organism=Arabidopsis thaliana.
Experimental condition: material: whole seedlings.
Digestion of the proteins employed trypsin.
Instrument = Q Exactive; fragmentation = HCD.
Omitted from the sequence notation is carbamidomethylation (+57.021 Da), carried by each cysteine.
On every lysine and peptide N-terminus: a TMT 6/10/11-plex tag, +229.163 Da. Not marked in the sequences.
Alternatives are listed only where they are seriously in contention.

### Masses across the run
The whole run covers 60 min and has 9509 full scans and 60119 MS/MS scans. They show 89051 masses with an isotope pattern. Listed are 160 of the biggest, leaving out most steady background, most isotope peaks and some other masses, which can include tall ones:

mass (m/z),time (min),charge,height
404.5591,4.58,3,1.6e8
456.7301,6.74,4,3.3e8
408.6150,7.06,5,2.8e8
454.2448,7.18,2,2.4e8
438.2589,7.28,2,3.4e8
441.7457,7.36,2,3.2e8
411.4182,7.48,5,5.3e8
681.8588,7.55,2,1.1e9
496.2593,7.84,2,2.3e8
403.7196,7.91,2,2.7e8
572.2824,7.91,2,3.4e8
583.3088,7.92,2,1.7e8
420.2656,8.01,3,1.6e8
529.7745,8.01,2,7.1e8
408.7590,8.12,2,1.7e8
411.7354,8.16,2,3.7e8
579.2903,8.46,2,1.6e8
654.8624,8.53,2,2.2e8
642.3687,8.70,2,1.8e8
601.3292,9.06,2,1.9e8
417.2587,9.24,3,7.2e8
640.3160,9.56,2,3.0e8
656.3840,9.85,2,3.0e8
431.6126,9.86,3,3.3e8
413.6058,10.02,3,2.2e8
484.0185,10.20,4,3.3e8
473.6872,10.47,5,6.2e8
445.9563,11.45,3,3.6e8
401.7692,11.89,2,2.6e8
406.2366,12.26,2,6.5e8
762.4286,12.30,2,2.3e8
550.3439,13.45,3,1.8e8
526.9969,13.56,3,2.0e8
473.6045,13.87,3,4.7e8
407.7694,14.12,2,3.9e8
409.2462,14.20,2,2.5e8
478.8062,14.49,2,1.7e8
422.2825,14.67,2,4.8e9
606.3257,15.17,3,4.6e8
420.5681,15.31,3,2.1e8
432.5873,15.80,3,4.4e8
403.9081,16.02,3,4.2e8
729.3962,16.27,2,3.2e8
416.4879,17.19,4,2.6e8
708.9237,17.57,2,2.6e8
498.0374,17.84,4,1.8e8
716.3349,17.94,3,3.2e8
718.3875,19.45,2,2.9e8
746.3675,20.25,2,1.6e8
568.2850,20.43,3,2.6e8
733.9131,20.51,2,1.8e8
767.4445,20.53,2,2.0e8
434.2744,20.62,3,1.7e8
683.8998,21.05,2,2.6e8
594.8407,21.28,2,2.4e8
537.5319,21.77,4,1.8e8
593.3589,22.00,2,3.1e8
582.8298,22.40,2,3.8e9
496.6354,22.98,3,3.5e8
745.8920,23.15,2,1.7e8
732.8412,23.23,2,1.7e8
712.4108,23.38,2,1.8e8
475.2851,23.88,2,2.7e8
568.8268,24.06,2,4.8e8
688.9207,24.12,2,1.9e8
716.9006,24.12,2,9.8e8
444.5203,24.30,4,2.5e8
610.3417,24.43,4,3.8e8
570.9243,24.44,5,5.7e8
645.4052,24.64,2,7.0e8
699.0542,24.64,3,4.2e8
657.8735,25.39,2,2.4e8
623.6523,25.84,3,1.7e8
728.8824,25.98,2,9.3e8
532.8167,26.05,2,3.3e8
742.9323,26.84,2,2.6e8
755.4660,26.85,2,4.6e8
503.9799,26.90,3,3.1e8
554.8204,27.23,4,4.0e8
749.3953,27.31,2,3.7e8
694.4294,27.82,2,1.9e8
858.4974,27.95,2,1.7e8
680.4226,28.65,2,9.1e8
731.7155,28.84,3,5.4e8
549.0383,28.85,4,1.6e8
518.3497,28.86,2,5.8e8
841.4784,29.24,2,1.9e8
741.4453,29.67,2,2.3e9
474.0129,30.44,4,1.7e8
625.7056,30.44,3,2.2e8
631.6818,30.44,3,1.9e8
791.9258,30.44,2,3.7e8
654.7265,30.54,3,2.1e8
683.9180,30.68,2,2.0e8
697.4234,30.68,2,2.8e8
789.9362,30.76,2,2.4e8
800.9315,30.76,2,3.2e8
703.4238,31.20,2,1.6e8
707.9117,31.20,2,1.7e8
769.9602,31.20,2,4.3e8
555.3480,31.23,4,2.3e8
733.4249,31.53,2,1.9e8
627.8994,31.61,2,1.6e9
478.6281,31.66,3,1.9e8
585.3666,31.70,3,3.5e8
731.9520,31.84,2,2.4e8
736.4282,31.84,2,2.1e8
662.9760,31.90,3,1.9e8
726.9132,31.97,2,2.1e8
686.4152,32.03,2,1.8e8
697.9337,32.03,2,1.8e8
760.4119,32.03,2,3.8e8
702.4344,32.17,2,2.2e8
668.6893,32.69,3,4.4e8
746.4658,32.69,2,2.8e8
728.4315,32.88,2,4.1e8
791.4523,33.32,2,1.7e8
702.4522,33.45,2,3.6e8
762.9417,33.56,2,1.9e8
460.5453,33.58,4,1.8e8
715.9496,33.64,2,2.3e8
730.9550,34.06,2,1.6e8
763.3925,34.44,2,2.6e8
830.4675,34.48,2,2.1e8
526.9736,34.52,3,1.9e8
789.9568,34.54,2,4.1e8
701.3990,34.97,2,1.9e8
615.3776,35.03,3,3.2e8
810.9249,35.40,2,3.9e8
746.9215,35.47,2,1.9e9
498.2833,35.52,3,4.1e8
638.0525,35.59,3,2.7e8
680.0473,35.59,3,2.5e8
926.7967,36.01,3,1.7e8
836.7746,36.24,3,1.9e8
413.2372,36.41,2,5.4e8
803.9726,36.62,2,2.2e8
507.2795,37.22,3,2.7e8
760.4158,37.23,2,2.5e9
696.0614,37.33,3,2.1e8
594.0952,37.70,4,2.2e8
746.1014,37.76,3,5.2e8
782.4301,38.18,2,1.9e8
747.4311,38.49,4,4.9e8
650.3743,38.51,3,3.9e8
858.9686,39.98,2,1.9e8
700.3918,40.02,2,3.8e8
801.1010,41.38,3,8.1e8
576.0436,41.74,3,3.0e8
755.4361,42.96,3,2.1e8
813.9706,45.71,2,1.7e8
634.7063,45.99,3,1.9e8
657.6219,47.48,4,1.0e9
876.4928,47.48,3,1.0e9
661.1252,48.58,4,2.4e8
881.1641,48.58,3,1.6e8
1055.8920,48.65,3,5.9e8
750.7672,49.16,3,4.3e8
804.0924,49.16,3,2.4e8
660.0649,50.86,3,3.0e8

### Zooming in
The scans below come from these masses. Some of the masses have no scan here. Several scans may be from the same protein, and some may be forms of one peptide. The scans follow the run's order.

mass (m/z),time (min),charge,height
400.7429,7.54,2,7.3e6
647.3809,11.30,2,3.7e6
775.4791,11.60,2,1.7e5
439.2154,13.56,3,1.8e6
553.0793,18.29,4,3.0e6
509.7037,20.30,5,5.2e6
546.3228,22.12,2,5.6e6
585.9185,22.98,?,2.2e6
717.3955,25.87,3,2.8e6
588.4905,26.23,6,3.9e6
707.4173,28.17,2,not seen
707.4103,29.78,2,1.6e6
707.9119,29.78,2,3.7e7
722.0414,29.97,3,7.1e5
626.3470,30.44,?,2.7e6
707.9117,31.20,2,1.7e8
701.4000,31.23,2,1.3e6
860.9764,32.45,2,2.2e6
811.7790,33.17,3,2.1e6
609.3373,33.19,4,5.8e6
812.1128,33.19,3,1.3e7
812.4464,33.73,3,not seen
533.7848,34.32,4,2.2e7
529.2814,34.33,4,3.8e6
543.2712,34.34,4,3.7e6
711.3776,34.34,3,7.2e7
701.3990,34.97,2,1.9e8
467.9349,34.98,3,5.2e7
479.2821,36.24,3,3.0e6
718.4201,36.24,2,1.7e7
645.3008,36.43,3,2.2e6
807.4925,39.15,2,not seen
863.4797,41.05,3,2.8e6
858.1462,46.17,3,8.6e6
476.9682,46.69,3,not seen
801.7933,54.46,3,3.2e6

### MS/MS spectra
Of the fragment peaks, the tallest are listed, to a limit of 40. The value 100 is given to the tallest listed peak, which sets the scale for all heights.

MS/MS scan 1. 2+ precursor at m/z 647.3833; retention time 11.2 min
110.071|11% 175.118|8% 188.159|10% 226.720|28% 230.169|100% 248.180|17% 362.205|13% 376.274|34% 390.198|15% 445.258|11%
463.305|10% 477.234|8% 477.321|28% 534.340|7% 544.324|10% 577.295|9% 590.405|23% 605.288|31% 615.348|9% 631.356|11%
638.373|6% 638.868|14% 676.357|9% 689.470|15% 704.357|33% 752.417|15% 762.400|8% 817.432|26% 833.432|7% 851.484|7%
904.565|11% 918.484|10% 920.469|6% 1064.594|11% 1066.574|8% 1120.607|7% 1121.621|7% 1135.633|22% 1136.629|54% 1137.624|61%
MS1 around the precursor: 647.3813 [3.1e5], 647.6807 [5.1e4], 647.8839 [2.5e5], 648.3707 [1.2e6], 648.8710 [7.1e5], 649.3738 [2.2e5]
Ion assignments: y1 +K = 376.274; y2 +T = 477.321; y3 +I = 590.405; y4 +V = 689.470; y6 +SQ = 904.565; b1 +C = 390.198; b2 +S = 477.234; b3 +Q = 605.288; b4 +V = 704.357; b5 +I = 817.432; b6 +T = 918.484; a1 = 362.205; a3 = 577.295; a4 = 676.357; parent-H2O++ = 638.373; parent-NH3++ = 638.868; tag ion = 230.169
Putative peptide: CSQVITK
Probability: 99%
Other possibilities: n/a
Source protein: Coatomer subunit gamma (At4g34450, Q0WW26)

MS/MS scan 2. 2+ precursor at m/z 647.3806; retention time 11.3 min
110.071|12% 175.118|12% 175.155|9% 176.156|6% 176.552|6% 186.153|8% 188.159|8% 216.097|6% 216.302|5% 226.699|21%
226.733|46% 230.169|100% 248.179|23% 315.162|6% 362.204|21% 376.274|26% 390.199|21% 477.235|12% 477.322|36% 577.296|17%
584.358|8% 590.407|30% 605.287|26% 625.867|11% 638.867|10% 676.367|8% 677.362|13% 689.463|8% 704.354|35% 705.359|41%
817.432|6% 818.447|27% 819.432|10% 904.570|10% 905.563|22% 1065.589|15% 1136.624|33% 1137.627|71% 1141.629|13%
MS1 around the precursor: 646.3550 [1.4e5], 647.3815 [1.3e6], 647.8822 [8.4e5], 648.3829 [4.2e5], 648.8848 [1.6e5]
Same precursor as scan 1 and at about the same time. The peaks in common include that scan's b3, b4, b5, y1, y2, y3, y4 and y6.
Ion assignments: y1 +K = 376.274; y2 +T = 477.322; y3 +I = 590.407; y4 +V = 689.463; y6 +SQ = 904.570; b1 +C = 390.199; b2 +S = 477.235; b3 +Q = 605.287; b4 +V = 704.354; b5 +I = 817.432; a1 = 362.204; a3 = 577.296; a4 = 676.367; parent-NH3++ = 638.867; int. SQV = 315.162; tag ion = 230.169
Putative peptide: CSQVITK
Probability: 99%
Other possibilities: n/a
Source protein: Coatomer subunit gamma (At4g34450, Q0WW26)

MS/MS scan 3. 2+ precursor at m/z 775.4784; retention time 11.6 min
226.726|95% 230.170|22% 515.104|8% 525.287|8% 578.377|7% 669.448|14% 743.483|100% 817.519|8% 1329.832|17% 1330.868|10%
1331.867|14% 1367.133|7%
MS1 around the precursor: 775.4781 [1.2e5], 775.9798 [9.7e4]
Ion assignments: -
Putative peptide: no peptide assigned

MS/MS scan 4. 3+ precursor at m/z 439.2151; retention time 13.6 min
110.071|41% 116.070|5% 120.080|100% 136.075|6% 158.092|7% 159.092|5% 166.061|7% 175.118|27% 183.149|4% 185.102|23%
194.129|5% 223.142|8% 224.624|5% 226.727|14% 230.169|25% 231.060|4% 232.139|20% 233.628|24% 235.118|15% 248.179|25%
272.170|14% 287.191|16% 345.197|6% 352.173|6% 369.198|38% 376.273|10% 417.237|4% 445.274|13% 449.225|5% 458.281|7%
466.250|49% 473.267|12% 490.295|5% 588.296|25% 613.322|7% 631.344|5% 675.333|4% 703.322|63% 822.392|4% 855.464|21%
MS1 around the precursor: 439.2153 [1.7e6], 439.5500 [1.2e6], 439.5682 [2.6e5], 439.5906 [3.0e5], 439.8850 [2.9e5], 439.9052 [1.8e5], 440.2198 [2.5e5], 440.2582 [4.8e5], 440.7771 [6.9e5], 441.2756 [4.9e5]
Ion assignments: y1 +R = 175.118; y2 +G = 232.139; y3 +H = 369.198; y3++ = 185.102; y4 +P = 466.250; y4++ = 233.628; y5 +F = 613.322; b1 +G = 287.191; b2 +W = 473.267; b3 +N[+0.9840] = 588.296; b4 +D = 703.322; y1-NH3 = 158.092; y3-NH3 = 352.173; y4-NH3 = 449.225; a2 = 445.274; a4 = 675.333; int. N[+0.9840]D = 231.060; int. PH = 235.118; Imm-H = 110.071; Imm-F = 120.080; Imm-W = 159.092; tag ion = 230.169
Putative peptide: GWN[+0.9840]DFPHGR
Probability: 99%
Other possibilities: n/a
Source protein: Methylenetetrahydrofolate reductase (NADH) 1 (MTHFR1, Q9SE60)

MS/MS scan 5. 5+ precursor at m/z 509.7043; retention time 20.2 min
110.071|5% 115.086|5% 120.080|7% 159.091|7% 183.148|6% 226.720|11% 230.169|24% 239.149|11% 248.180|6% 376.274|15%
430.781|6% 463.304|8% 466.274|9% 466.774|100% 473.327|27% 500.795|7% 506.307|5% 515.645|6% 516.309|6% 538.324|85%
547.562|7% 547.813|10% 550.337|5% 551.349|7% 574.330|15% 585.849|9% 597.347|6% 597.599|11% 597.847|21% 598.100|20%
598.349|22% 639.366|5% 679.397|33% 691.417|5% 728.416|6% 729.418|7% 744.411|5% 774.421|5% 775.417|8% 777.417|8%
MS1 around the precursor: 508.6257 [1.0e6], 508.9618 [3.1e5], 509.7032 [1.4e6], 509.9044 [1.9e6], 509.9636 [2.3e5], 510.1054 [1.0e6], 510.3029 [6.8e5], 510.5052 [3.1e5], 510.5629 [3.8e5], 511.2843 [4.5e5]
Ion assignments: y1 +K = 376.274; y2 +P = 473.327; y6++ = 500.795; y7++ +F = 574.330; y9++ +PI = 679.397; y11+++ +VR = 538.324; b4++ = 466.774; b5++ +V = 516.309; b9+++ = 515.645; b12+++ +WAN = 639.366; b6-NH3++ = 585.849; Imm-F = 120.080; Imm-W = 159.091; tag ion = 230.169
Putative peptide: TKEDVRPIFWANRPK
Probability: 99%
Other possibilities: n/a
Source protein: Methylenetetrahydrofolate reductase (NADH) 1 (MTHFR1, Q9SE60) (or a close relative)

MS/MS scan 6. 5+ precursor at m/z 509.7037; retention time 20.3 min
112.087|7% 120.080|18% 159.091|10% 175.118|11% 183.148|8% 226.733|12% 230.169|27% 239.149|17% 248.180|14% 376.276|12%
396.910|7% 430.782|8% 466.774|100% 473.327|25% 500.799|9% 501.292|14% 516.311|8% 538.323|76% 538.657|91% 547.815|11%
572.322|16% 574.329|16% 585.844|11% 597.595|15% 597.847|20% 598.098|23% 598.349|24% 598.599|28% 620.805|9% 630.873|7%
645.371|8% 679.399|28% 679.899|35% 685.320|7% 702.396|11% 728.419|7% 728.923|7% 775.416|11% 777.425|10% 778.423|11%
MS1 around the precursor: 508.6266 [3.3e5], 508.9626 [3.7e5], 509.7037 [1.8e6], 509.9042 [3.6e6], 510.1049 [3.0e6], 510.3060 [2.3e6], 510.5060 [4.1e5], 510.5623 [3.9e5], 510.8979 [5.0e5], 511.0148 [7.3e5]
Same precursor as scan 5 and at about the same time. Shared peaks include that scan's b4++, b5++, y1, y2, y6++, y7++, y9++ and y11+++.
Ion assignments: y1 +K = 376.276; y2 +P = 473.327; y6++ = 500.799; y7++ +F = 574.329; y8++ +I = 630.873; y9++ +P = 679.399; y11+++ +VR = 538.323; b4++ = 466.774; b5++ +V = 516.311; b6-NH3++ = 585.844; Imm-R-NH3 = 112.087; Imm-F = 120.080; Imm-W = 159.091; tag ion = 230.169; y11+++ isotope = 538.657; y9++ isotope = 679.899
Putative peptide: TKEDVRPIFWANRPK
Probability: 99%
Other possibilities: n/a
Source protein: Methylenetetrahydrofolate reductase (NADH) 1 (MTHFR1, Q9SE60) (or a close relative)

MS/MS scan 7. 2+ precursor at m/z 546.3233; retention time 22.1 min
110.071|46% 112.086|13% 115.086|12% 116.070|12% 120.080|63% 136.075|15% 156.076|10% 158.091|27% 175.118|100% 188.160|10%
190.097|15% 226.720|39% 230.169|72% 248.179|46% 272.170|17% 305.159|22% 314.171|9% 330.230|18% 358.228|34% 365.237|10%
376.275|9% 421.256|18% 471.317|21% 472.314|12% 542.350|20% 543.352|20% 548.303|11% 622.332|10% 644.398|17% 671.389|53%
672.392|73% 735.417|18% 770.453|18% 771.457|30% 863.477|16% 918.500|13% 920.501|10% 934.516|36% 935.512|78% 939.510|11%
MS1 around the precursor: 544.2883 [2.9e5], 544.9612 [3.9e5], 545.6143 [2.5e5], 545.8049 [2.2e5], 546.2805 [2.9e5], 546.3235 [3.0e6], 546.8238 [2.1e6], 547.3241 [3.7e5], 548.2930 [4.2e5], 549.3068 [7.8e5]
Ion assignments: y1 +R = 175.118; y3 +VF = 421.256; b1 +Q = 358.228; b2 +L = 471.317; b3 +A = 542.350; b4 +E = 671.389; b5 +V = 770.453; y1-NH3 = 158.091; y2-NH3 = 305.159; a1 = 330.230; int. LAE = 314.171; Imm-R-NH3 = 112.086; Imm-F = 120.080; tag ion = 230.169; b2 isotope = 472.314
Putative peptide: QLAEVFR
Probability: 99%
Other possibilities: n/a
Source protein: GrpE protein homolog 1, mitochondrial (Mge1, Q9FLP3)

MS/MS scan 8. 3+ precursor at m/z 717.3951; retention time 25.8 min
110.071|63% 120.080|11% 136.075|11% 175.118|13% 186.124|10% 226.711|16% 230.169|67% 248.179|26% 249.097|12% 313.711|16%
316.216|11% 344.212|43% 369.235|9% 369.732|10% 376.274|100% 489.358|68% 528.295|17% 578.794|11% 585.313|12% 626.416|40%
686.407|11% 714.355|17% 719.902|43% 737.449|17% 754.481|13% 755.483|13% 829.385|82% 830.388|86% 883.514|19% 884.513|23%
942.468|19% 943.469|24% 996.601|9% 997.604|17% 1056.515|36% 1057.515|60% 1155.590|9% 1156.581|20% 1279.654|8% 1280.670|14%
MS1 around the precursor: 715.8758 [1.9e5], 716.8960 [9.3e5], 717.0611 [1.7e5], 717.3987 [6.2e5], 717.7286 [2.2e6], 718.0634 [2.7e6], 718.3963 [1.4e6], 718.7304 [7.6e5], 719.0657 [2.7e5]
Ion assignments: -
Putative peptide: no peptide assigned

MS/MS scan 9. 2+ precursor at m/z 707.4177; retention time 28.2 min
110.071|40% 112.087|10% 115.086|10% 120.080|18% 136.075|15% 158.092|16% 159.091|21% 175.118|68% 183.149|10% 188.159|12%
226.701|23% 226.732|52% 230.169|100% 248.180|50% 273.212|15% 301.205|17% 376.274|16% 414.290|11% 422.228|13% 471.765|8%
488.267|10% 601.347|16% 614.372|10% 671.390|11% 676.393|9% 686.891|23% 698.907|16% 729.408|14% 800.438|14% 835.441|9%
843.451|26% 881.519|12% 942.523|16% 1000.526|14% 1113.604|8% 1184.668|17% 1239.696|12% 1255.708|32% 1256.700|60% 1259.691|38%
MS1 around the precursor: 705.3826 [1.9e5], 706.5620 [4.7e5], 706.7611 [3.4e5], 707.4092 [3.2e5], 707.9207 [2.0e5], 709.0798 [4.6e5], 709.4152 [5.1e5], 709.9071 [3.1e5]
Ion assignments: y1 +R = 175.118; b3 +SNG = 488.267; b4 +I = 601.347; b5 +Q = 729.408; b6 +N = 843.451; b7 +V = 942.523; y1-NH3 = 158.092; parent-NH3++ = 698.907; Imm-R-NH3 = 112.087; tag ion = 230.169
Putative peptide: SNGIQNVLALR
Probability: 99%
Other possibilities: n/a
Source protein: Methylenetetrahydrofolate reductase (NADH) 1 (MTHFR1, Q9SE60) (or a close relative)

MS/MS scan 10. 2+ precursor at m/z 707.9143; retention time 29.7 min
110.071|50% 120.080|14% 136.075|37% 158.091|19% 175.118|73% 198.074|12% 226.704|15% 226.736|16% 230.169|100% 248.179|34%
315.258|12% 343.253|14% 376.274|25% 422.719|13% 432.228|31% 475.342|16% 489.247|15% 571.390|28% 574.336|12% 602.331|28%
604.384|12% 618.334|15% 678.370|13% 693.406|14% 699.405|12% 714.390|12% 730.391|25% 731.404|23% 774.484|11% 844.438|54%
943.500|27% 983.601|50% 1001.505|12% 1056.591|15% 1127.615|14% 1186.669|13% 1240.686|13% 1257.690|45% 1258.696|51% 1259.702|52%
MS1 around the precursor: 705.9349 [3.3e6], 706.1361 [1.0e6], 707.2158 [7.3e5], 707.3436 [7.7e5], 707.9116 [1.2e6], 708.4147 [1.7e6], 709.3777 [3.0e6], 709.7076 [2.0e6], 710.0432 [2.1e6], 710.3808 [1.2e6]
Relative to scan 9, this peptide measures about 0.99 Da heavier. The peaks in common include that scan's y1. Shifted by that mass: scan 9's b3 to 489.247, b4 to 602.331, b5 to 730.391, b6 to 844.438, b7 to 943.500.
Ion assignments: y1 +R = 175.118; y5 = 571.390; y9 = 983.601; b2 +SN[+0.9840] = 432.228; b3 +G = 489.247; b4 +I = 602.331; b5 +Q = 730.391; b6 +N = 844.438; b7 +V = 943.500; b8 +L = 1056.591; b9 +A = 1127.615; y1-NH3 = 158.091; a4 = 574.336; parent-NH3++ = 699.405; tag ion = 230.169; b5 isotope = 731.404
Putative peptide: SN[+0.9840]GIQNVLALR
Probability: 98%
Other possibilities: n/a
Source protein: Methylenetetrahydrofolate reductase (NADH) 1 (MTHFR1, Q9SE60) (or a close relative)

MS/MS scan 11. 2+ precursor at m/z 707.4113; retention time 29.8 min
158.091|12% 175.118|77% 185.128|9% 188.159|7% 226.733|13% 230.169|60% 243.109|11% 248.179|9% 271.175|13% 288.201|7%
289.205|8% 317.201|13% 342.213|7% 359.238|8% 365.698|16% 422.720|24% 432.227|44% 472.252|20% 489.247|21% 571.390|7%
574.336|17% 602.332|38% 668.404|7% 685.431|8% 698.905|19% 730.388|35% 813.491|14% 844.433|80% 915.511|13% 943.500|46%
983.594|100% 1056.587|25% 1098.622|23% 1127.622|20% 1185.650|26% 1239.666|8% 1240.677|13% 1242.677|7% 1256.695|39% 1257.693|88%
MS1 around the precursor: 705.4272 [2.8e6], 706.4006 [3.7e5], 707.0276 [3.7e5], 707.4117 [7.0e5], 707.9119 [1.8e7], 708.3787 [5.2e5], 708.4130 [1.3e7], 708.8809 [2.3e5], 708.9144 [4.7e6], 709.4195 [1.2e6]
Compared with scan 10, this peptide measures about 1.01 Da lighter. The peaks in common include that scan's y1, y5 and y9.
Ion assignments: y1 +R = 175.118; y2 +L = 288.201; y3 +A = 359.238; y5 +VL = 571.390; y6 +N = 685.431; y7 +Q = 813.491; y9 +GI = 983.594; b1 +S = 317.201; y1-NH3 = 158.091; y2-NH3 = 271.175; y3-NH3 = 342.213; y6-NH3 = 668.404; a1 = 289.205; parent-NH3++ = 698.905; tag ion = 230.169
Putative peptide: SNGIQNVLALR
Probability: 90%
Other possibilities: n/a
Source protein: Methylenetetrahydrofolate reductase (NADH) 1 (MTHFR1, Q9SE60) (or a close relative)

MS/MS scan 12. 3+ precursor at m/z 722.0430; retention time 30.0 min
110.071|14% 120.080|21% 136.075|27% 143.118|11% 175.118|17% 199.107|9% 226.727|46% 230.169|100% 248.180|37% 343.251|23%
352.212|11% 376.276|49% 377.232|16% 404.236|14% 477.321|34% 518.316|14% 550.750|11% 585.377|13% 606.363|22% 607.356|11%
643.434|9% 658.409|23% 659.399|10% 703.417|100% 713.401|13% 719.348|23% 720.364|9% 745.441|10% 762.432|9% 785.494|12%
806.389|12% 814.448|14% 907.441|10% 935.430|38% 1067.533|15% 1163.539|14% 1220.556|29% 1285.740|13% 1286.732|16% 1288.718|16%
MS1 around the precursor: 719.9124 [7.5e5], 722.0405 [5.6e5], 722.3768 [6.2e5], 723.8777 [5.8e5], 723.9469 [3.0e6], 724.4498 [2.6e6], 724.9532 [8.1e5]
Ion assignments: y1 +K = 376.276; y2 +T = 477.321; y3 +E = 606.363; y4 +P = 703.417; y4++ = 352.212; b2 +SS = 404.236; b4 +PW[+31.9898] = 719.348; b5 +S = 806.389; b6 +E = 935.430; b8 +LD = 1163.539; b9 +G = 1220.556; y5-NH3 = 814.448; a6 = 907.441; tag ion = 230.169; y3 isotope = 607.356
Putative peptide: SSPW[+31.9898]SELDGLQPETK
Probability: 85%
Other possibilities: n/a
Source protein: Methylenetetrahydrofolate reductase (NADH) 1 (MTHFR1, Q9SE60)

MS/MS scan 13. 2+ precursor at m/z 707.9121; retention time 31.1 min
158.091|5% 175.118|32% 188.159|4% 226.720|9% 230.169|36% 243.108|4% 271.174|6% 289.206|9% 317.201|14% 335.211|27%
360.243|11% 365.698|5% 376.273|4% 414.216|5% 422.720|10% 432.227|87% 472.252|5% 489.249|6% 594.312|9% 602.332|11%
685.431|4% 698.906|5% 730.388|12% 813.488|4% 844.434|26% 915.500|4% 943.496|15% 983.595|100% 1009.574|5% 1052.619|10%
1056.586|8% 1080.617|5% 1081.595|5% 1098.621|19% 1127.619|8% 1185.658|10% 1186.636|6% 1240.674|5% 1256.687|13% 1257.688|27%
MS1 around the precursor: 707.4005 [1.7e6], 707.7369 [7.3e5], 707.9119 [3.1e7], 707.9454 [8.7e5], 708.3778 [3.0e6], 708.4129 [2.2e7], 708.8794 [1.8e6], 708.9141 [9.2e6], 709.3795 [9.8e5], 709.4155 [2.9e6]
The same precursor as scan 10. The peaks in common include that scan's b4, b5, b6, b7, b8, b9, y1 and y9.
Ion assignments: y1 +R = 175.118; y6 = 685.431; y7 +Q = 813.488; y9 +GI = 983.595; y10 +N[+0.9840] = 1098.621; b1 +S = 317.201; b2 +N[+0.9840] = 432.227; b3 +G = 489.249; b4 +I = 602.332; b5 +Q = 730.388; b6 +N = 844.434; b7 +V = 943.496; b8 +L = 1056.586; b9 +A = 1127.619; y1-NH3 = 158.091; y2-NH3 = 271.174; y10-NH3 = 1081.595; b2-H2O = 414.216; a1 = 289.206; a7 = 915.500; parent-H2O++ = 698.906; int. QN = 243.108; tag ion = 230.169
Putative peptide: SN[+0.9840]GIQNVLALR
Probability: 99%
Other possibilities: n/a
Source protein: Methylenetetrahydrofolate reductase (NADH) 1 (MTHFR1, Q9SE60) (or a close relative)

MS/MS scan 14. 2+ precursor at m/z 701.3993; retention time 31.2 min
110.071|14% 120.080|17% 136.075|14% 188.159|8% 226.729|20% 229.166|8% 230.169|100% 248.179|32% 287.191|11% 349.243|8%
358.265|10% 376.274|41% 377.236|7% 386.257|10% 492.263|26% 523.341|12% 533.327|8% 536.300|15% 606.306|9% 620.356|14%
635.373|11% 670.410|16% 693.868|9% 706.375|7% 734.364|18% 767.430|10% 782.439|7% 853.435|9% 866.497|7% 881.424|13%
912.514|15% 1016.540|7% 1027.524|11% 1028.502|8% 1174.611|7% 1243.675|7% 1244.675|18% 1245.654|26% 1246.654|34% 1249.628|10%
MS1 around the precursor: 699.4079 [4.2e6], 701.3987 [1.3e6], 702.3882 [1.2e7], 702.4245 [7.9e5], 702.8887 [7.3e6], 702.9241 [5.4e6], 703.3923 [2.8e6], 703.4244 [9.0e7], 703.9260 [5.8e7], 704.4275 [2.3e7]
Ion assignments: y1 +K = 376.274; y2 +C = 536.300; y3 +V = 635.373; y4 +F = 782.439; y6 +FS = 1016.540; b1 +G = 287.191; b2 +V = 386.257; b3 +F = 533.327; b4 +S = 620.356; b5 +F = 767.430; b6 +V = 866.497; a2 = 358.265; Imm-F = 120.080; tag ion = 230.169
Putative peptide: GVFSFVCK
Probability: 99%
Other possibilities: n/a
Source protein: Large ribosomal subunit protein P3y (RPP3B, Q9LVC9)
Likely co-fragmented peptide: FDNQFFK, 2+, precursor 702.39. Ions: b2 = 492.263; y2 = 523.341; b3 = 606.306; y3 = 670.410; b4 = 734.364; b5 = 881.424; y5 = 912.514; y6 = 1027.524; b6 = 1028.502

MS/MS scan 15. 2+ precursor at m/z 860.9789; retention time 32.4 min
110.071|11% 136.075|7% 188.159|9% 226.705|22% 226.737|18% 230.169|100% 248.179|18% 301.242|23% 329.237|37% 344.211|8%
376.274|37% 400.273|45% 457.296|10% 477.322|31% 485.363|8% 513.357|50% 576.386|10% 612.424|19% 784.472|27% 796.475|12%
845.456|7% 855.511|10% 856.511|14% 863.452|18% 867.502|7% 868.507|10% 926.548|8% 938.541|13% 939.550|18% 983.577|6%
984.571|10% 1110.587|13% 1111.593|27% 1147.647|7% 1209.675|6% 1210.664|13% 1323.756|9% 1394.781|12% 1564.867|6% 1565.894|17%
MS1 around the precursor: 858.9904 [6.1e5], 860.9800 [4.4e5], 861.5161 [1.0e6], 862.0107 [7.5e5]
Ion assignments: y1 +K = 376.274; b1 +N = 344.211; b2 +L = 457.296; b6 = 855.511; tag ion = 230.169
Putative peptide: NLLEGVEMTEK
Probability: 90%
Other possibilities: n/a
Source protein: GrpE protein homolog 1, mitochondrial (Mge1, Q9FLP3)
Likely co-fragmented peptide: VALVGDAAGYVTK, 2+, precursor 861.51. Ions: b2 = 400.273; y2 = 477.322; b3 = 513.357; y3 = 576.386; b4 = 612.424; b6 = 784.472; y5 = 796.475; y6 = 867.502; b8 = 926.548; y7 = 938.541; b9 = 983.577; y9 = 1110.587; y10 = 1209.675

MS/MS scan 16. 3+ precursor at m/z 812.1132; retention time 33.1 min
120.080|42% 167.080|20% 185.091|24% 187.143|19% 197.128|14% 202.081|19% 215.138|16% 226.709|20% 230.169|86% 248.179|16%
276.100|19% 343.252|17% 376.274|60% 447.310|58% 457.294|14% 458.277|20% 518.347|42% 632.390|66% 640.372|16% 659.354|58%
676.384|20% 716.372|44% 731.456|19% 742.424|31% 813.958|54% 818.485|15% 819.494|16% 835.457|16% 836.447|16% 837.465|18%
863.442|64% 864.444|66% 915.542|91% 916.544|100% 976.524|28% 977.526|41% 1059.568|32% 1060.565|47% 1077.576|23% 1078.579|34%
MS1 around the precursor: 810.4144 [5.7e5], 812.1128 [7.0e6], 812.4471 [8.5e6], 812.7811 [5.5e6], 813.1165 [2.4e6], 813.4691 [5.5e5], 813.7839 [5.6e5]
Ion assignments: y1 +K = 376.274; y2 +A = 447.310; y3 +A = 518.347; y4 +N = 632.390; y5 +V = 731.456; y6 +S = 818.485; y7 +P = 915.542; y7++ = 458.277; b1 +I = 343.252; b2 +N = 457.294; b4 +SN[+0.9840] = 659.354; b5 +G = 716.372; b6 +F = 863.442; b7 +L = 976.524; b8 +T = 1077.576; b8-H2O = 1059.568; a6 = 835.457; int. PS-H2O = 167.080; int. PS = 185.091; int. LT-CO = 187.143; int. LT-H2O = 197.128; int. NS = 202.081; int. LT = 215.138; Imm-F = 120.080; tag ion = 230.169; a6 isotope = 836.447; b6 isotope = 864.444; y7 isotope = 916.544
Putative peptide: INSN[+0.9840]GFLTINSQPSVNAAK
Probability: 95%
Other possibilities: n/a
Source protein: Methylenetetrahydrofolate reductase (NADH) 1 (MTHFR1, Q9SE60)

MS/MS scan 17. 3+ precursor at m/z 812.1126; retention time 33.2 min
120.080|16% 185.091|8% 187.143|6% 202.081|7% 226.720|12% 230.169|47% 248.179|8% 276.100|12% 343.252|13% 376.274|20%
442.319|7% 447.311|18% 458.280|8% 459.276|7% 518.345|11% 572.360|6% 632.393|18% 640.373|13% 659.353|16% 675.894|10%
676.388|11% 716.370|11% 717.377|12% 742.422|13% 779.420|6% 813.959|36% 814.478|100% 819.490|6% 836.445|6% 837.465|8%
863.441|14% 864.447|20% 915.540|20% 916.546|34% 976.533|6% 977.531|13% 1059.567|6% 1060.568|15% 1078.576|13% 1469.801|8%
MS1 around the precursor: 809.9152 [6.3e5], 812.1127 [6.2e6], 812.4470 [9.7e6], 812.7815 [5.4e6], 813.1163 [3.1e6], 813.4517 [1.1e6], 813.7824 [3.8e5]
The same precursor as scan 16 and at about the same time. Recurring here: that scan's b5, b6, b7, y1, y2, y3, y4 and y7.
Ion assignments: y1 +K = 376.274; y2 +A = 447.311; y3 +A = 518.345; y4 +N = 632.393; y7 +PSV = 915.540; b1 +I = 343.252; b4 +NSN[+0.9840] = 659.353; b5 +G = 716.370; b6 +F = 863.441; b7 +L = 976.533; b8-H2O = 1059.567; Imm-F = 120.080; tag ion = 230.169
Putative peptide: INSN[+0.9840]GFLTINSQPSVNAAK
Probability: 65%
Other possibilities: IN[+0.9840]SNGFLTINSQPSVNAAK, 30%
Source protein: Methylenetetrahydrofolate reductase (NADH) 1 (MTHFR1, Q9SE60)

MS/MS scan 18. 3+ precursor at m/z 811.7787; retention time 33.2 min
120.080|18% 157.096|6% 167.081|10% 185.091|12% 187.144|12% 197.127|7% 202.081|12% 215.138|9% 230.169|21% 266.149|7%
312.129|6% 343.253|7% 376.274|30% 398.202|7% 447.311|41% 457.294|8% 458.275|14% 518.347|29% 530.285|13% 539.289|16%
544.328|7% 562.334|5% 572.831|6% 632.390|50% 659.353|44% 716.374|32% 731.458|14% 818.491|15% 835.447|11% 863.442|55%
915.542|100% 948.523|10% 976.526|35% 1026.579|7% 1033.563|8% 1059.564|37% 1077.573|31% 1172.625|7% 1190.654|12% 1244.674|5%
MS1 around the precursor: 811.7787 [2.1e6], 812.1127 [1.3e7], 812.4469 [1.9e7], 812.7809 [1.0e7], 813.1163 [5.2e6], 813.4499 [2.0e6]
Relative to scan 16, the neutral mass is about 1.00 Da lighter. Recurring here: that scan's y1, y2, y3, y4, y5, y6, y7 and y7++.
Ion assignments: y1 +K = 376.274; y2 +A = 447.311; y3 +A = 518.347; y4 +N = 632.390; y5 +V = 731.458; y6 +S = 818.491; y7 +P = 915.542; y7++ = 458.275; y10 +NSQ = 1244.674; b1 +I = 343.253; b2 +N = 457.294; b3 +S = 544.328; y8-NH3 = 1026.579; b8-NH3 = 1059.564; int. PS-CO = 157.096; int. PS-H2O = 167.081; int. PS = 185.091; int. LT-CO = 187.144; int. LT-H2O = 197.127; int. NS = 202.081; int. LT = 215.138; int. PSVN = 398.202; Imm-F = 120.080; tag ion = 230.169
Putative peptide: INSNGFLTINSQPSVNAAK
Probability: 90%
Other possibilities: n/a
Source protein: Methylenetetrahydrofolate reductase (NADH) 1 (MTHFR1, Q9SE60)

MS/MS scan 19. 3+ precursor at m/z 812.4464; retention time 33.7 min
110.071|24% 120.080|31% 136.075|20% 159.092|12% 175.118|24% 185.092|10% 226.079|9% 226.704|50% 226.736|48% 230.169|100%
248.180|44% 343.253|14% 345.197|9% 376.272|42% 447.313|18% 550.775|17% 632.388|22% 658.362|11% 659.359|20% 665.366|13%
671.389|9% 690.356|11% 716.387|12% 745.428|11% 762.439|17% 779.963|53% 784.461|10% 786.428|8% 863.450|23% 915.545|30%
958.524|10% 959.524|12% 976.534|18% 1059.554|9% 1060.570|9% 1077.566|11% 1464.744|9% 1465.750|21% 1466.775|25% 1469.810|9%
Ion assignments: y1 +K = 376.272; y2 +A = 447.313; y4 +NA = 632.388; y7 +PSV = 915.545; y13++ = 786.428; b1 +I = 343.253; b4 +NSN[+0.9840] = 659.359; b5 +G = 716.387; b6 +F = 863.450; b7 +L = 976.534; b8 +T = 1077.566; b7-H2O = 958.524; b7-NH3 = 959.524; b8-H2O = 1059.554; b8-NH3 = 1060.570; Imm-F = 120.080; tag ion = 230.169
Putative peptide: INSN[+0.9840]GFLTINSQPSVNAAK via the M+1 peak
Probability: 75%
Other possibilities: IN[+0.9840]SNGFLTINSQPSVNAAK via the M+1 peak, 10%
Source protein: Methylenetetrahydrofolate reductase (NADH) 1 (MTHFR1, Q9SE60)

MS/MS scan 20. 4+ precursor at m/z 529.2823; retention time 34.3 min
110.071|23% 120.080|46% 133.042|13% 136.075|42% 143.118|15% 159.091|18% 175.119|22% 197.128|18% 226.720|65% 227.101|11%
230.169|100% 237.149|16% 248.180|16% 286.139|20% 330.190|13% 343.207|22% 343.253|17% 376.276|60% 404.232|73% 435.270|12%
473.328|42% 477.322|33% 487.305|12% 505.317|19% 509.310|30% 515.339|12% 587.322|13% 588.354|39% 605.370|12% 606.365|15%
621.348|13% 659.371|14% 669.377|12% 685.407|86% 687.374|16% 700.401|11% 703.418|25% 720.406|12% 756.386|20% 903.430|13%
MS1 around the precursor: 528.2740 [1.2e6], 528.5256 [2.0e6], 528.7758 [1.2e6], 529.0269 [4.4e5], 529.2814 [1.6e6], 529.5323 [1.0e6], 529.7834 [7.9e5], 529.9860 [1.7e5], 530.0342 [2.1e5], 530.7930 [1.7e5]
Ion assignments: -
Putative peptide: not identified

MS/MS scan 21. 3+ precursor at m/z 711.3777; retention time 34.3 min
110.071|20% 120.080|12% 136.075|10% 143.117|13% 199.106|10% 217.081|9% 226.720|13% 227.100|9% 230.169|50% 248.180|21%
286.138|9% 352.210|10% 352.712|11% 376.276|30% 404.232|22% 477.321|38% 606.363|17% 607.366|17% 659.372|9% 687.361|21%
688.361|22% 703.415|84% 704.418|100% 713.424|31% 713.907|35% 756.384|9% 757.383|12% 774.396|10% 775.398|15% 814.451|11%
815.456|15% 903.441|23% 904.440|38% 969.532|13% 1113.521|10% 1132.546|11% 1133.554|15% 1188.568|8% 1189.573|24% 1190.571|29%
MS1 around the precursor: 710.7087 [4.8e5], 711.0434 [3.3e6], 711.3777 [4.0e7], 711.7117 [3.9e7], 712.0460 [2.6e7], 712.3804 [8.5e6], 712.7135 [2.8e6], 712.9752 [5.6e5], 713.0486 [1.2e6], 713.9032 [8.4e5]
Compared with scan 12, this peptide measures about 32.00 Da lighter. Recurring here: scan 12's b2, y1, y2, y3, y4 and y4++. Shifted by that mass: that scan's b4 to 687.361, b5 to 774.396, b6 to 903.441, b9 to 1188.568.
Ion assignments: y1 +K = 376.276; y2 +T = 477.321; y3 +E = 606.363; y4 +P = 703.415; y4++ = 352.210; b2 +SS = 404.232; b4 +PW = 687.361; b5 +S = 774.396; b6 +E = 903.441; b9 +LDG = 1188.568; y5-NH3 = 814.451; b5-H2O = 756.384; a4 = 659.372; int. LDG = 286.138; tag ion = 230.169
Putative peptide: SSPWSELDGLQPETK
Probability: 99%
Other possibilities: n/a
Source protein: Methylenetetrahydrofolate reductase (NADH) 1 (MTHFR1, Q9SE60)

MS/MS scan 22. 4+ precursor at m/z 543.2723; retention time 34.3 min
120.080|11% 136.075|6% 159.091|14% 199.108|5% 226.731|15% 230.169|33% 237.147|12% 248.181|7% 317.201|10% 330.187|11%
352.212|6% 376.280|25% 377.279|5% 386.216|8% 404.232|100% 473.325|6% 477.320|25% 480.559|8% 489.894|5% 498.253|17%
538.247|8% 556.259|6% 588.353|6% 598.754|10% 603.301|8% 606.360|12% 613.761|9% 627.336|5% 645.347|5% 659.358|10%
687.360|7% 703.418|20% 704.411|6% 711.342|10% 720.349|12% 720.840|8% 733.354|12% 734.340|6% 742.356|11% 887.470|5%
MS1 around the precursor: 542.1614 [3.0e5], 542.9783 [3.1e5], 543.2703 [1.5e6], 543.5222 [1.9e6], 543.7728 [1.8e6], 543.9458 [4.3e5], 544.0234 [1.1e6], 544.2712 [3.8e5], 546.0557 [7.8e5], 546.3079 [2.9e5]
Against scan 21, this peptide measures about 37.95 Da heavier. Recurring here: that scan's b2, b4, y1, y2, y3, y4 and y4++.
Ion assignments: y1 +K = 376.280; y2 +T = 477.320; y3 +E = 606.360; y4 +P = 703.418; y4++ = 352.212; y11++ = 742.356; b1 +S = 317.201; b2 +S = 404.232; b4 +PW = 687.360; y3-H2O = 588.353; y11-H2O++ = 733.354; b2-H2O = 386.216; a4 = 659.358; Imm-W = 159.091; tag ion = 230.169; y1 isotope = 377.279; y4 isotope = 704.411
Putative peptide: SSPWSELDGLQPETK, carrying a calcium ion in place of two protons (+37.947 Da) at an undetermined site
Probability: 90%
Other possibilities: n/a
Source protein: Methylenetetrahydrofolate reductase (NADH) 1 (MTHFR1, Q9SE60)

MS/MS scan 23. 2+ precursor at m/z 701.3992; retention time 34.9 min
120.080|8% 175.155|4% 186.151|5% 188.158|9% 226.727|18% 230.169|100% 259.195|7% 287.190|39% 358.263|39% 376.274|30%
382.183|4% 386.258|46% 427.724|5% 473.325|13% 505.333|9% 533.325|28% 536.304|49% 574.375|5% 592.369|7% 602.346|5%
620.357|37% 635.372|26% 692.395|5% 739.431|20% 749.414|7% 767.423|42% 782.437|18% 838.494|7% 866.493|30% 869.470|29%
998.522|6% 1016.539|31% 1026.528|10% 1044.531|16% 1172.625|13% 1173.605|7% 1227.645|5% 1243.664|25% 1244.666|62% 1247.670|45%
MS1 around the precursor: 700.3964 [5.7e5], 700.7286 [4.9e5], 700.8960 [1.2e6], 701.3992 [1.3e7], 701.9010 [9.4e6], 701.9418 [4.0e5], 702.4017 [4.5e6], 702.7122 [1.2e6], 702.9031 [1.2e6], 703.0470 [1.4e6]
Same precursor as scan 14, but 4 min later. Recurring here: that scan's b4, b5, b6, y1, y2, y3, y4 and y6.
Ion assignments: y1 +K = 376.274; y2 +C = 536.304; y3 +V = 635.372; y4 +F = 782.437; y5 +S = 869.470; y6 +F = 1016.539; b1 +G = 287.190; b2 +V = 386.258; b3 +F = 533.325; b4 +S = 620.357; b5 +F = 767.423; b6 +V = 866.493; b7 +C = 1026.528; y6-H2O = 998.522; b4-H2O = 602.346; b5-H2O = 749.414; a1 = 259.195; a2 = 358.263; a3 = 505.333; a4 = 592.369; a5 = 739.431; a6 = 838.494; parent-H2O++ = 692.395; Imm-F = 120.080; tag ion = 230.169
Putative peptide: GVFSFVCK
Probability: 99%
Other possibilities: n/a
Source protein: Large ribosomal subunit protein P3y (RPP3B, Q9LVC9)

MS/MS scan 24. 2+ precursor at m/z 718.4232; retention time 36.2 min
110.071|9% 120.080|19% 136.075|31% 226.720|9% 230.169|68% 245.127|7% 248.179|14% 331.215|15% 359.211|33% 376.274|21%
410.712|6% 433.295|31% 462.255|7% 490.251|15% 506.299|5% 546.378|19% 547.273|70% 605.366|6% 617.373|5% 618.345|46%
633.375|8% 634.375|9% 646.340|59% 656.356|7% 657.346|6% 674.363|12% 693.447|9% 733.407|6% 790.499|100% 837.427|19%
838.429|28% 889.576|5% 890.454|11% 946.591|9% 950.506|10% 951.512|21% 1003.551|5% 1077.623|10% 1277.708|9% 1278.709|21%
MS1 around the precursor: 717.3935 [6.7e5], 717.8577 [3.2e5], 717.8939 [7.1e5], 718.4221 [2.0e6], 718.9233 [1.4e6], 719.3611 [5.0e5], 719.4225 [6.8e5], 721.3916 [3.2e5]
Ion assignments: y1 +K = 376.274; y2 +G = 433.295; y3 +L = 546.378; y4 +F = 693.447; y5 +P = 790.499; y7 +GV = 946.591; y8 +M = 1077.623; b1 +E = 359.211; b2 +M = 490.251; b3 +G = 547.273; b4 +V = 646.340; b6 +PF = 890.454; b7 +L = 1003.551; a1 = 331.215; a2 = 462.255; a4 = 618.345; int. PF = 245.127; Imm-F = 120.080; tag ion = 230.169
Putative peptide: EMGVPFLGK
Probability: 99%
Other possibilities: n/a
Source protein: Cytosolic Fe-S cluster assembly factor NBP35 (NBP35, Q8H1Q2)

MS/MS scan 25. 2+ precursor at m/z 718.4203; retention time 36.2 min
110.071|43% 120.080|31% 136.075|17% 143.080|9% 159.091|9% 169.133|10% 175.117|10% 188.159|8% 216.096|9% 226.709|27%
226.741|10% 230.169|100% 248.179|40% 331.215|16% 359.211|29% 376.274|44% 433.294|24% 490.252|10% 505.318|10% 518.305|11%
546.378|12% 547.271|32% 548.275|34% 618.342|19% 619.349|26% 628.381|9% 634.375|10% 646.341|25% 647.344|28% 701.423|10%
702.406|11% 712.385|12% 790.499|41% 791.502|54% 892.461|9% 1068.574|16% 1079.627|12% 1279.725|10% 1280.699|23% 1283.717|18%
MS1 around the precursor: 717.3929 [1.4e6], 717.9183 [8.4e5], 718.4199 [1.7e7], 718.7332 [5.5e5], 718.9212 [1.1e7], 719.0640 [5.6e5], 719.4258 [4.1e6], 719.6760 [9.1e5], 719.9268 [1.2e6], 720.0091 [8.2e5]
Same precursor as scan 24 and at about the same time. Shared peaks include that scan's b1, b2, b3, b4, y1, y2, y3 and y5.
Ion assignments: y1 +K = 376.274; y2 +G = 433.294; y3 +L = 546.378; y5 +PF = 790.499; b1 +E = 359.211; b2 +M = 490.252; b3 +G = 547.271; b4 +V = 646.341; a1 = 331.215; a4 = 618.342; Imm-F = 120.080; tag ion = 230.169
Putative peptide: EMGVPFLGK
Probability: 99%
Other possibilities: n/a
Source protein: Cytosolic Fe-S cluster assembly factor NBP35 (NBP35, Q8H1Q2)

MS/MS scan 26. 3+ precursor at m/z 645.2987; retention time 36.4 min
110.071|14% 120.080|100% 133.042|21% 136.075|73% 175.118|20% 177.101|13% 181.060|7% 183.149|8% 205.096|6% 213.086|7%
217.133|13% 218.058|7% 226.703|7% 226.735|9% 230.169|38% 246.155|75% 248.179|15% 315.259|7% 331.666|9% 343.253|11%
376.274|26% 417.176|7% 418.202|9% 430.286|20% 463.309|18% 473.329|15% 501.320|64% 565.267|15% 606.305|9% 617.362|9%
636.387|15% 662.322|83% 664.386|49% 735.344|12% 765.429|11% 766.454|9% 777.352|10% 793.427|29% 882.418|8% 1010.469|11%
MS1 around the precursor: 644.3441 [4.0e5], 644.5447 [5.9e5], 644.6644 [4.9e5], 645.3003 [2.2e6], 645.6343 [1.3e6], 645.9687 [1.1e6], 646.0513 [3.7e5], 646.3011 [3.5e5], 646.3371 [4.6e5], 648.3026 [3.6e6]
Ion assignments: y1 +R = 175.118; y2 +A = 246.155; y4 +GD = 418.202; y5 +F = 565.267; y6 +P = 662.322; y6++ = 331.666; y7 +D = 777.352; b1 +L = 343.253; b2 +S = 430.286; b3 +A = 501.320; b4 +Y = 664.386; b5 +E = 793.427; b7 +CG = 1010.469; a1 = 315.259; a3 = 473.329; a4 = 636.387; a5 = 765.429; int. GF-CO = 177.101; int. GF = 205.096; int. DP = 213.086; int. CG = 218.058; int. GFDP = 417.176; Imm-F = 120.080; Imm-C(cam) = 133.042; Imm-Y = 136.075; tag ion = 230.169
Putative peptide: LSAYECGFDPFGDAR
Probability: 99%
Other possibilities: n/a
Source protein: NADH-ubiquinone oxidoreductase chain 3 (ND3, P92533)

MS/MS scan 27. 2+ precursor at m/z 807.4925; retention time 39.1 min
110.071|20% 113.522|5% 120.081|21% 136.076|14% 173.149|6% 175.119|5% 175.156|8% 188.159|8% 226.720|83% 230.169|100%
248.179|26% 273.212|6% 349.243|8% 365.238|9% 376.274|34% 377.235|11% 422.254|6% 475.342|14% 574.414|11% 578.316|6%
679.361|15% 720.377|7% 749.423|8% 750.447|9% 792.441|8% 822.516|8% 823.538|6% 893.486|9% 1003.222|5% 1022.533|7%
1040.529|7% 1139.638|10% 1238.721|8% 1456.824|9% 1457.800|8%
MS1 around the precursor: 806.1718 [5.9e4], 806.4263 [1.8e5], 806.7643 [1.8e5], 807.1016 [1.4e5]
Ion assignments: y1 +K = 376.274; y2 +V = 475.342; y3 +V = 574.414; y5 +TF = 822.516; b1 +F = 377.235; b3 +SN = 578.316; b4 +T = 679.361; b5 +L = 792.441; b6 +T = 893.486; b7 +F = 1040.529; b8 +V = 1139.638; b9 +V = 1238.721; b7-H2O = 1022.533; a1 = 349.243; Imm-F = 120.081; tag ion = 230.169
Putative peptide: FSNTLTFVVK
Probability: 90%
Other possibilities: n/a
Source protein: Coatomer subunit gamma (At4g34450, Q0WW26)

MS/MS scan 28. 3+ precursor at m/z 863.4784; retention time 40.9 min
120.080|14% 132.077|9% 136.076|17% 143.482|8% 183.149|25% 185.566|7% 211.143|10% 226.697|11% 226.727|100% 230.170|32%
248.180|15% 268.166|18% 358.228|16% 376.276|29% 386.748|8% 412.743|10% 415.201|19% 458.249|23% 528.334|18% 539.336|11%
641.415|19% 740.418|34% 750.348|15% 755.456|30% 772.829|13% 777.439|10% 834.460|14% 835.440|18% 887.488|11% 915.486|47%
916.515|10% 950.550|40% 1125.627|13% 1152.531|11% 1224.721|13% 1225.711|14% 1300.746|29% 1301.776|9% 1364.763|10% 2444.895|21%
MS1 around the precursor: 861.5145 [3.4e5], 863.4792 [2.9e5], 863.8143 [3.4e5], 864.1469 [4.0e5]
Ion assignments: y1 +K = 376.276; y2 +Y = 539.336; y4 +SN = 740.418; y6 +PI = 950.550; y10 = 1364.763; b1 +Q = 358.228; b3 +IG = 528.334; b4 +I = 641.415; b5 +N = 755.456; b6 +C = 915.486; b8 +PI = 1125.627; b9 +V = 1224.721; y10-CH4SO = 1300.746; a6 = 887.488; int. PGI = 268.166; int. PGIM[+15.9949] = 415.201; Imm-Y = 136.076; tag ion = 230.170; b9 isotope = 1225.711
Putative peptide: QIGINCPIVPGIM[+15.9949]PISNYK
Probability: 99%
Other possibilities: n/a
Source protein: Methylenetetrahydrofolate reductase (NADH) 1 (MTHFR1, Q9SE60)

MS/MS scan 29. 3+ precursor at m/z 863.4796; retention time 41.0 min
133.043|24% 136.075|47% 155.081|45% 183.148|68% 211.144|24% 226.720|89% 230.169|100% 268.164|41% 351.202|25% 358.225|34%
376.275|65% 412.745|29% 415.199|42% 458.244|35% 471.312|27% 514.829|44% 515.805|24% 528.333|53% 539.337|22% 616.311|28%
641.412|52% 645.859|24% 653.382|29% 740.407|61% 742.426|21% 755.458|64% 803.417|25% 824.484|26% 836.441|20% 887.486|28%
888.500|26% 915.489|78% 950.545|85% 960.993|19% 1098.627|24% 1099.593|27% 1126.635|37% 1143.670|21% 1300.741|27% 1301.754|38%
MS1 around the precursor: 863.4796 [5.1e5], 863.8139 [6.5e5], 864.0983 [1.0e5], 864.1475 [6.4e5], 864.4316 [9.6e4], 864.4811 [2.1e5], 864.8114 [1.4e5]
The same precursor as scan 28 and at about the same time. The peaks in common include that scan's b3, b4, b5, b6, y1, y2, y4 and y6.
Ion assignments: y1 +K = 376.275; y2 +Y = 539.337; y3 +N = 653.382; y4 +S = 740.407; y6 +PI = 950.545; b1 +Q = 358.225; b2 +I = 471.312; b3 +G = 528.333; b4 +I = 641.412; b5 +N = 755.458; b6 +C = 915.489; y10-CH4SO = 1300.741; a6 = 887.486; int. PGI = 268.164; int. PGIM[+15.9949] = 415.199; Imm-C(cam) = 133.043; Imm-Y = 136.075; tag ion = 230.169; a6 isotope = 888.500; y10-CH4SO isotope = 1301.754
Putative peptide: QIGINCPIVPGIM[+15.9949]PISNYK
Probability: 98%
Other possibilities: n/a
Source protein: Methylenetetrahydrofolate reductase (NADH) 1 (MTHFR1, Q9SE60)

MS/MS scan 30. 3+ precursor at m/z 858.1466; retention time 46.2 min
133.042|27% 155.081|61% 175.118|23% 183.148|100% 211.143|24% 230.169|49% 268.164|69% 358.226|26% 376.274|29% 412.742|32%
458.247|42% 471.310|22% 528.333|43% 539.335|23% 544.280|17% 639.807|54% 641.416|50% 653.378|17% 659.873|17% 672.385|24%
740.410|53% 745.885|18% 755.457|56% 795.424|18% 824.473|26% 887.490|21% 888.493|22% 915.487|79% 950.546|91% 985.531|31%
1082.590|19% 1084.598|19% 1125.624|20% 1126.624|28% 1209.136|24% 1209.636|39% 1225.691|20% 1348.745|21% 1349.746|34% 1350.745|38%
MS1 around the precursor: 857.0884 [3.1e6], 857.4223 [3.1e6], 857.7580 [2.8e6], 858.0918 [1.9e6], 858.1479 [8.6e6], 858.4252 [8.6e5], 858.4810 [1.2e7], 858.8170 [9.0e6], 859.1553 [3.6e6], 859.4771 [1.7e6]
Relative to scan 28, the neutral mass is about 16.00 Da lighter. Shared peaks include that scan's b4, b5, b6, b8, y1, y2, y4 and y6. Moved by the same mass: that scan's y10 to 1348.745.
Ion assignments: y1 +K = 376.274; y2 +Y = 539.335; y3 +N = 653.378; y4 +S = 740.410; y6 +PI = 950.546; y10 = 1348.745; b1 +Q = 358.226; b2 +I = 471.310; b3 +G = 528.333; b4 +I = 641.416; b5 +N = 755.457; b6 +C = 915.487; b8 +PI = 1125.624; a6 = 887.490; int. PGI = 268.164; Imm-C(cam) = 133.042; tag ion = 230.169; a6 isotope = 888.493; b8 isotope = 1126.624
Putative peptide: QIGINCPIVPGIMPISNYK
Probability: 99%
Other possibilities: n/a
Source protein: Methylenetetrahydrofolate reductase (NADH) 1 (MTHFR1, Q9SE60)

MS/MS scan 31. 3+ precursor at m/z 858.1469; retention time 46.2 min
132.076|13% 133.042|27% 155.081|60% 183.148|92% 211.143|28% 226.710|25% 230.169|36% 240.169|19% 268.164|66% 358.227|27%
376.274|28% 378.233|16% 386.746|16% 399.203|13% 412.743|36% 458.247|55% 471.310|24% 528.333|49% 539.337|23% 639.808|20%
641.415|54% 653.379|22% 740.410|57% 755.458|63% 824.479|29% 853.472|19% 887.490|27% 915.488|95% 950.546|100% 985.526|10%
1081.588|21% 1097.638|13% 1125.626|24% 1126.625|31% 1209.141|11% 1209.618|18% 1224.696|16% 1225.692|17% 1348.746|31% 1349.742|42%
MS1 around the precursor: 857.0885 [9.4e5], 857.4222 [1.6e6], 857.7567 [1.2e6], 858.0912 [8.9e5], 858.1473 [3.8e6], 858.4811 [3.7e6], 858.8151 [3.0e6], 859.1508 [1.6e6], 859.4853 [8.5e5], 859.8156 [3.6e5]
Same precursor as scan 30 and at about the same time. Recurring here: scan 30's b6, b8, y1, y2, y3, y4, y6 and y10.
Ion assignments: y1 +K = 376.274; y2 +Y = 539.337; y3 +N = 653.379; y4 +S = 740.410; y6 +PI = 950.546; y7 +M = 1081.588; y10 +PGI = 1348.746; b1 +Q = 358.227; b2 +I = 471.310; b3 +G = 528.333; b4 +I = 641.415; b5 +N = 755.458; b6 +C = 915.488; b8 +PI = 1125.626; b9 +V = 1224.696; a6 = 887.490; a8 = 1097.638; int. PG = 155.081; int. PI-CO = 183.148; int. PI = 211.143; int. PGI = 268.164; int. PGIM = 399.203; Imm-C(cam) = 133.042; tag ion = 230.169; b8 isotope = 1126.625; b9 isotope = 1225.692; y10 isotope = 1349.742
Putative peptide: QIGINCPIVPGIMPISNYK
Probability: 99%
Other possibilities: n/a
Source protein: Methylenetetrahydrofolate reductase (NADH) 1 (MTHFR1, Q9SE60)

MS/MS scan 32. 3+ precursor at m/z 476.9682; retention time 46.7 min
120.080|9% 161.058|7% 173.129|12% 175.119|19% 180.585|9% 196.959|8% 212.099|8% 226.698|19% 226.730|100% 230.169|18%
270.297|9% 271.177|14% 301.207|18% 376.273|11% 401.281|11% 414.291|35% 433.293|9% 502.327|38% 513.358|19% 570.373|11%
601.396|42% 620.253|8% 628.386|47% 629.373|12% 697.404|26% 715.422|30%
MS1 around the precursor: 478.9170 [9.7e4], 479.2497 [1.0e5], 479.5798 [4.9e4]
Ion assignments: y1 +R = 175.119; y3 +II = 401.281; y4 +T = 502.327; y5 +V = 601.396; b1 +A = 301.207; b2 +I = 414.291; b3 +V = 513.358; b4 +D = 628.386; b5 +S = 715.422; y2-NH3 = 271.177; b5-H2O = 697.404; tag ion = 230.169
Putative peptide: AIVDSIVTIIR
Probability: 99%
Other possibilities: n/a
Source protein: Coatomer subunit gamma (At4g34450, Q0WW26)

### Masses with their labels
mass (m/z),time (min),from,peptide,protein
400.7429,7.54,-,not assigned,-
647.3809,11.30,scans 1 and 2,CSQVITK,At4g34450
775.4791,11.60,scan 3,not assigned,-
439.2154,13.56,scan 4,GWN[+0.9840]DFPHGR,MTHFR1
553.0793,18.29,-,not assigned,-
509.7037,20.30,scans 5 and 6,TKEDVRPIFWANRPK,MTHFR1 (or a close relative)
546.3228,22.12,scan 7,QLAEVFR,Mge1
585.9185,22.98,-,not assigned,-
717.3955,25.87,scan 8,not assigned,-
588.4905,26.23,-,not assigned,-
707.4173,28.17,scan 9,SNGIQNVLALR,MTHFR1 (or a close relative)
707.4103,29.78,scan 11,SNGIQNVLALR,MTHFR1 (or a close relative)
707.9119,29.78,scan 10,SN[+0.9840]GIQNVLALR,MTHFR1 (or a close relative)
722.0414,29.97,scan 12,SSPW[+31.9898]SELDGLQPETK,MTHFR1
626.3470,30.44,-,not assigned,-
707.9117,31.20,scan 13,SN[+0.9840]GIQNVLALR,MTHFR1 (or a close relative)
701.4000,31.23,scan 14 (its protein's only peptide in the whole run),GVFSFVCK,RPP3B (rests on one peptide)
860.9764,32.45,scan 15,NLLEGVEMTEK,Mge1
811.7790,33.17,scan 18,INSNGFLTINSQPSVNAAK,MTHFR1
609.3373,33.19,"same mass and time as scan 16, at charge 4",INSN[+0.9840]GFLTINSQPSVNAAK,MTHFR1
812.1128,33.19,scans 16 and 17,INSN[+0.9840]GFLTINSQPSVNAAK,MTHFR1
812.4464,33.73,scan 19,INSN[+0.9840]GFLTINSQPSVNAAK via the M+1 peak (uncertain),MTHFR1
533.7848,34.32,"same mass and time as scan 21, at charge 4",SSPWSELDGLQPETK,MTHFR1
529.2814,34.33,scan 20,not assigned,-
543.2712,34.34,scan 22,SSPWSELDGLQPETK with a calcium ion in place of two protons (+37.947 Da) (unlocalised),MTHFR1
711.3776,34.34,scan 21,SSPWSELDGLQPETK,MTHFR1
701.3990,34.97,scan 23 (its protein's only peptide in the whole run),GVFSFVCK,RPP3B (rests on one peptide)
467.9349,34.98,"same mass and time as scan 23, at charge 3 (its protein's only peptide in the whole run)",GVFSFVCK,RPP3B (rests on one peptide)
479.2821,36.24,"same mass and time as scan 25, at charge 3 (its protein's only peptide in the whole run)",EMGVPFLGK,NBP35 (rests on one peptide)
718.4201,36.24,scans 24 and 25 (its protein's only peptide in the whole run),EMGVPFLGK,NBP35 (rests on one peptide)
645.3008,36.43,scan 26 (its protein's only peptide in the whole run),LSAYECGFDPFGDAR,ND3 (rests on one peptide)
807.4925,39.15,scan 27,FSNTLTFVVK,At4g34450
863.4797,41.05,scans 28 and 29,QIGINCPIVPGIM[+15.9949]PISNYK,MTHFR1
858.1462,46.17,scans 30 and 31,QIGINCPIVPGIMPISNYK,MTHFR1
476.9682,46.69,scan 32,AIVDSIVTIIR,At4g34450
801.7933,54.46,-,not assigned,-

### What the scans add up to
- Scans 1, 2, 27 and 32: 3 peptides of Coatomer subunit gamma (At4g34450, Q0WW26). These scans cover residues 46-52, 421-431 and 732-741 of its 886 residues.
- Scans 4, 5, 6, 9, 10, 11, 12, 13, 16, 17, 18, 19, 21, 22, 28, 29, 30 and 31: 6 peptides of Methylenetetrahydrofolate reductase (NADH) 1 (MTHFR1, Q9SE60). These scans cover residues 101-111, 210-228, 323-337, 345-353, 408-422 and 431-449 of its 592 residues. 2 of the peptides could also come from a close relative.
- Scans 7 and 15: 2 peptides of GrpE protein homolog 1, mitochondrial (Mge1, Q9FLP3). These scans cover residues 213-230 of its 302 residues.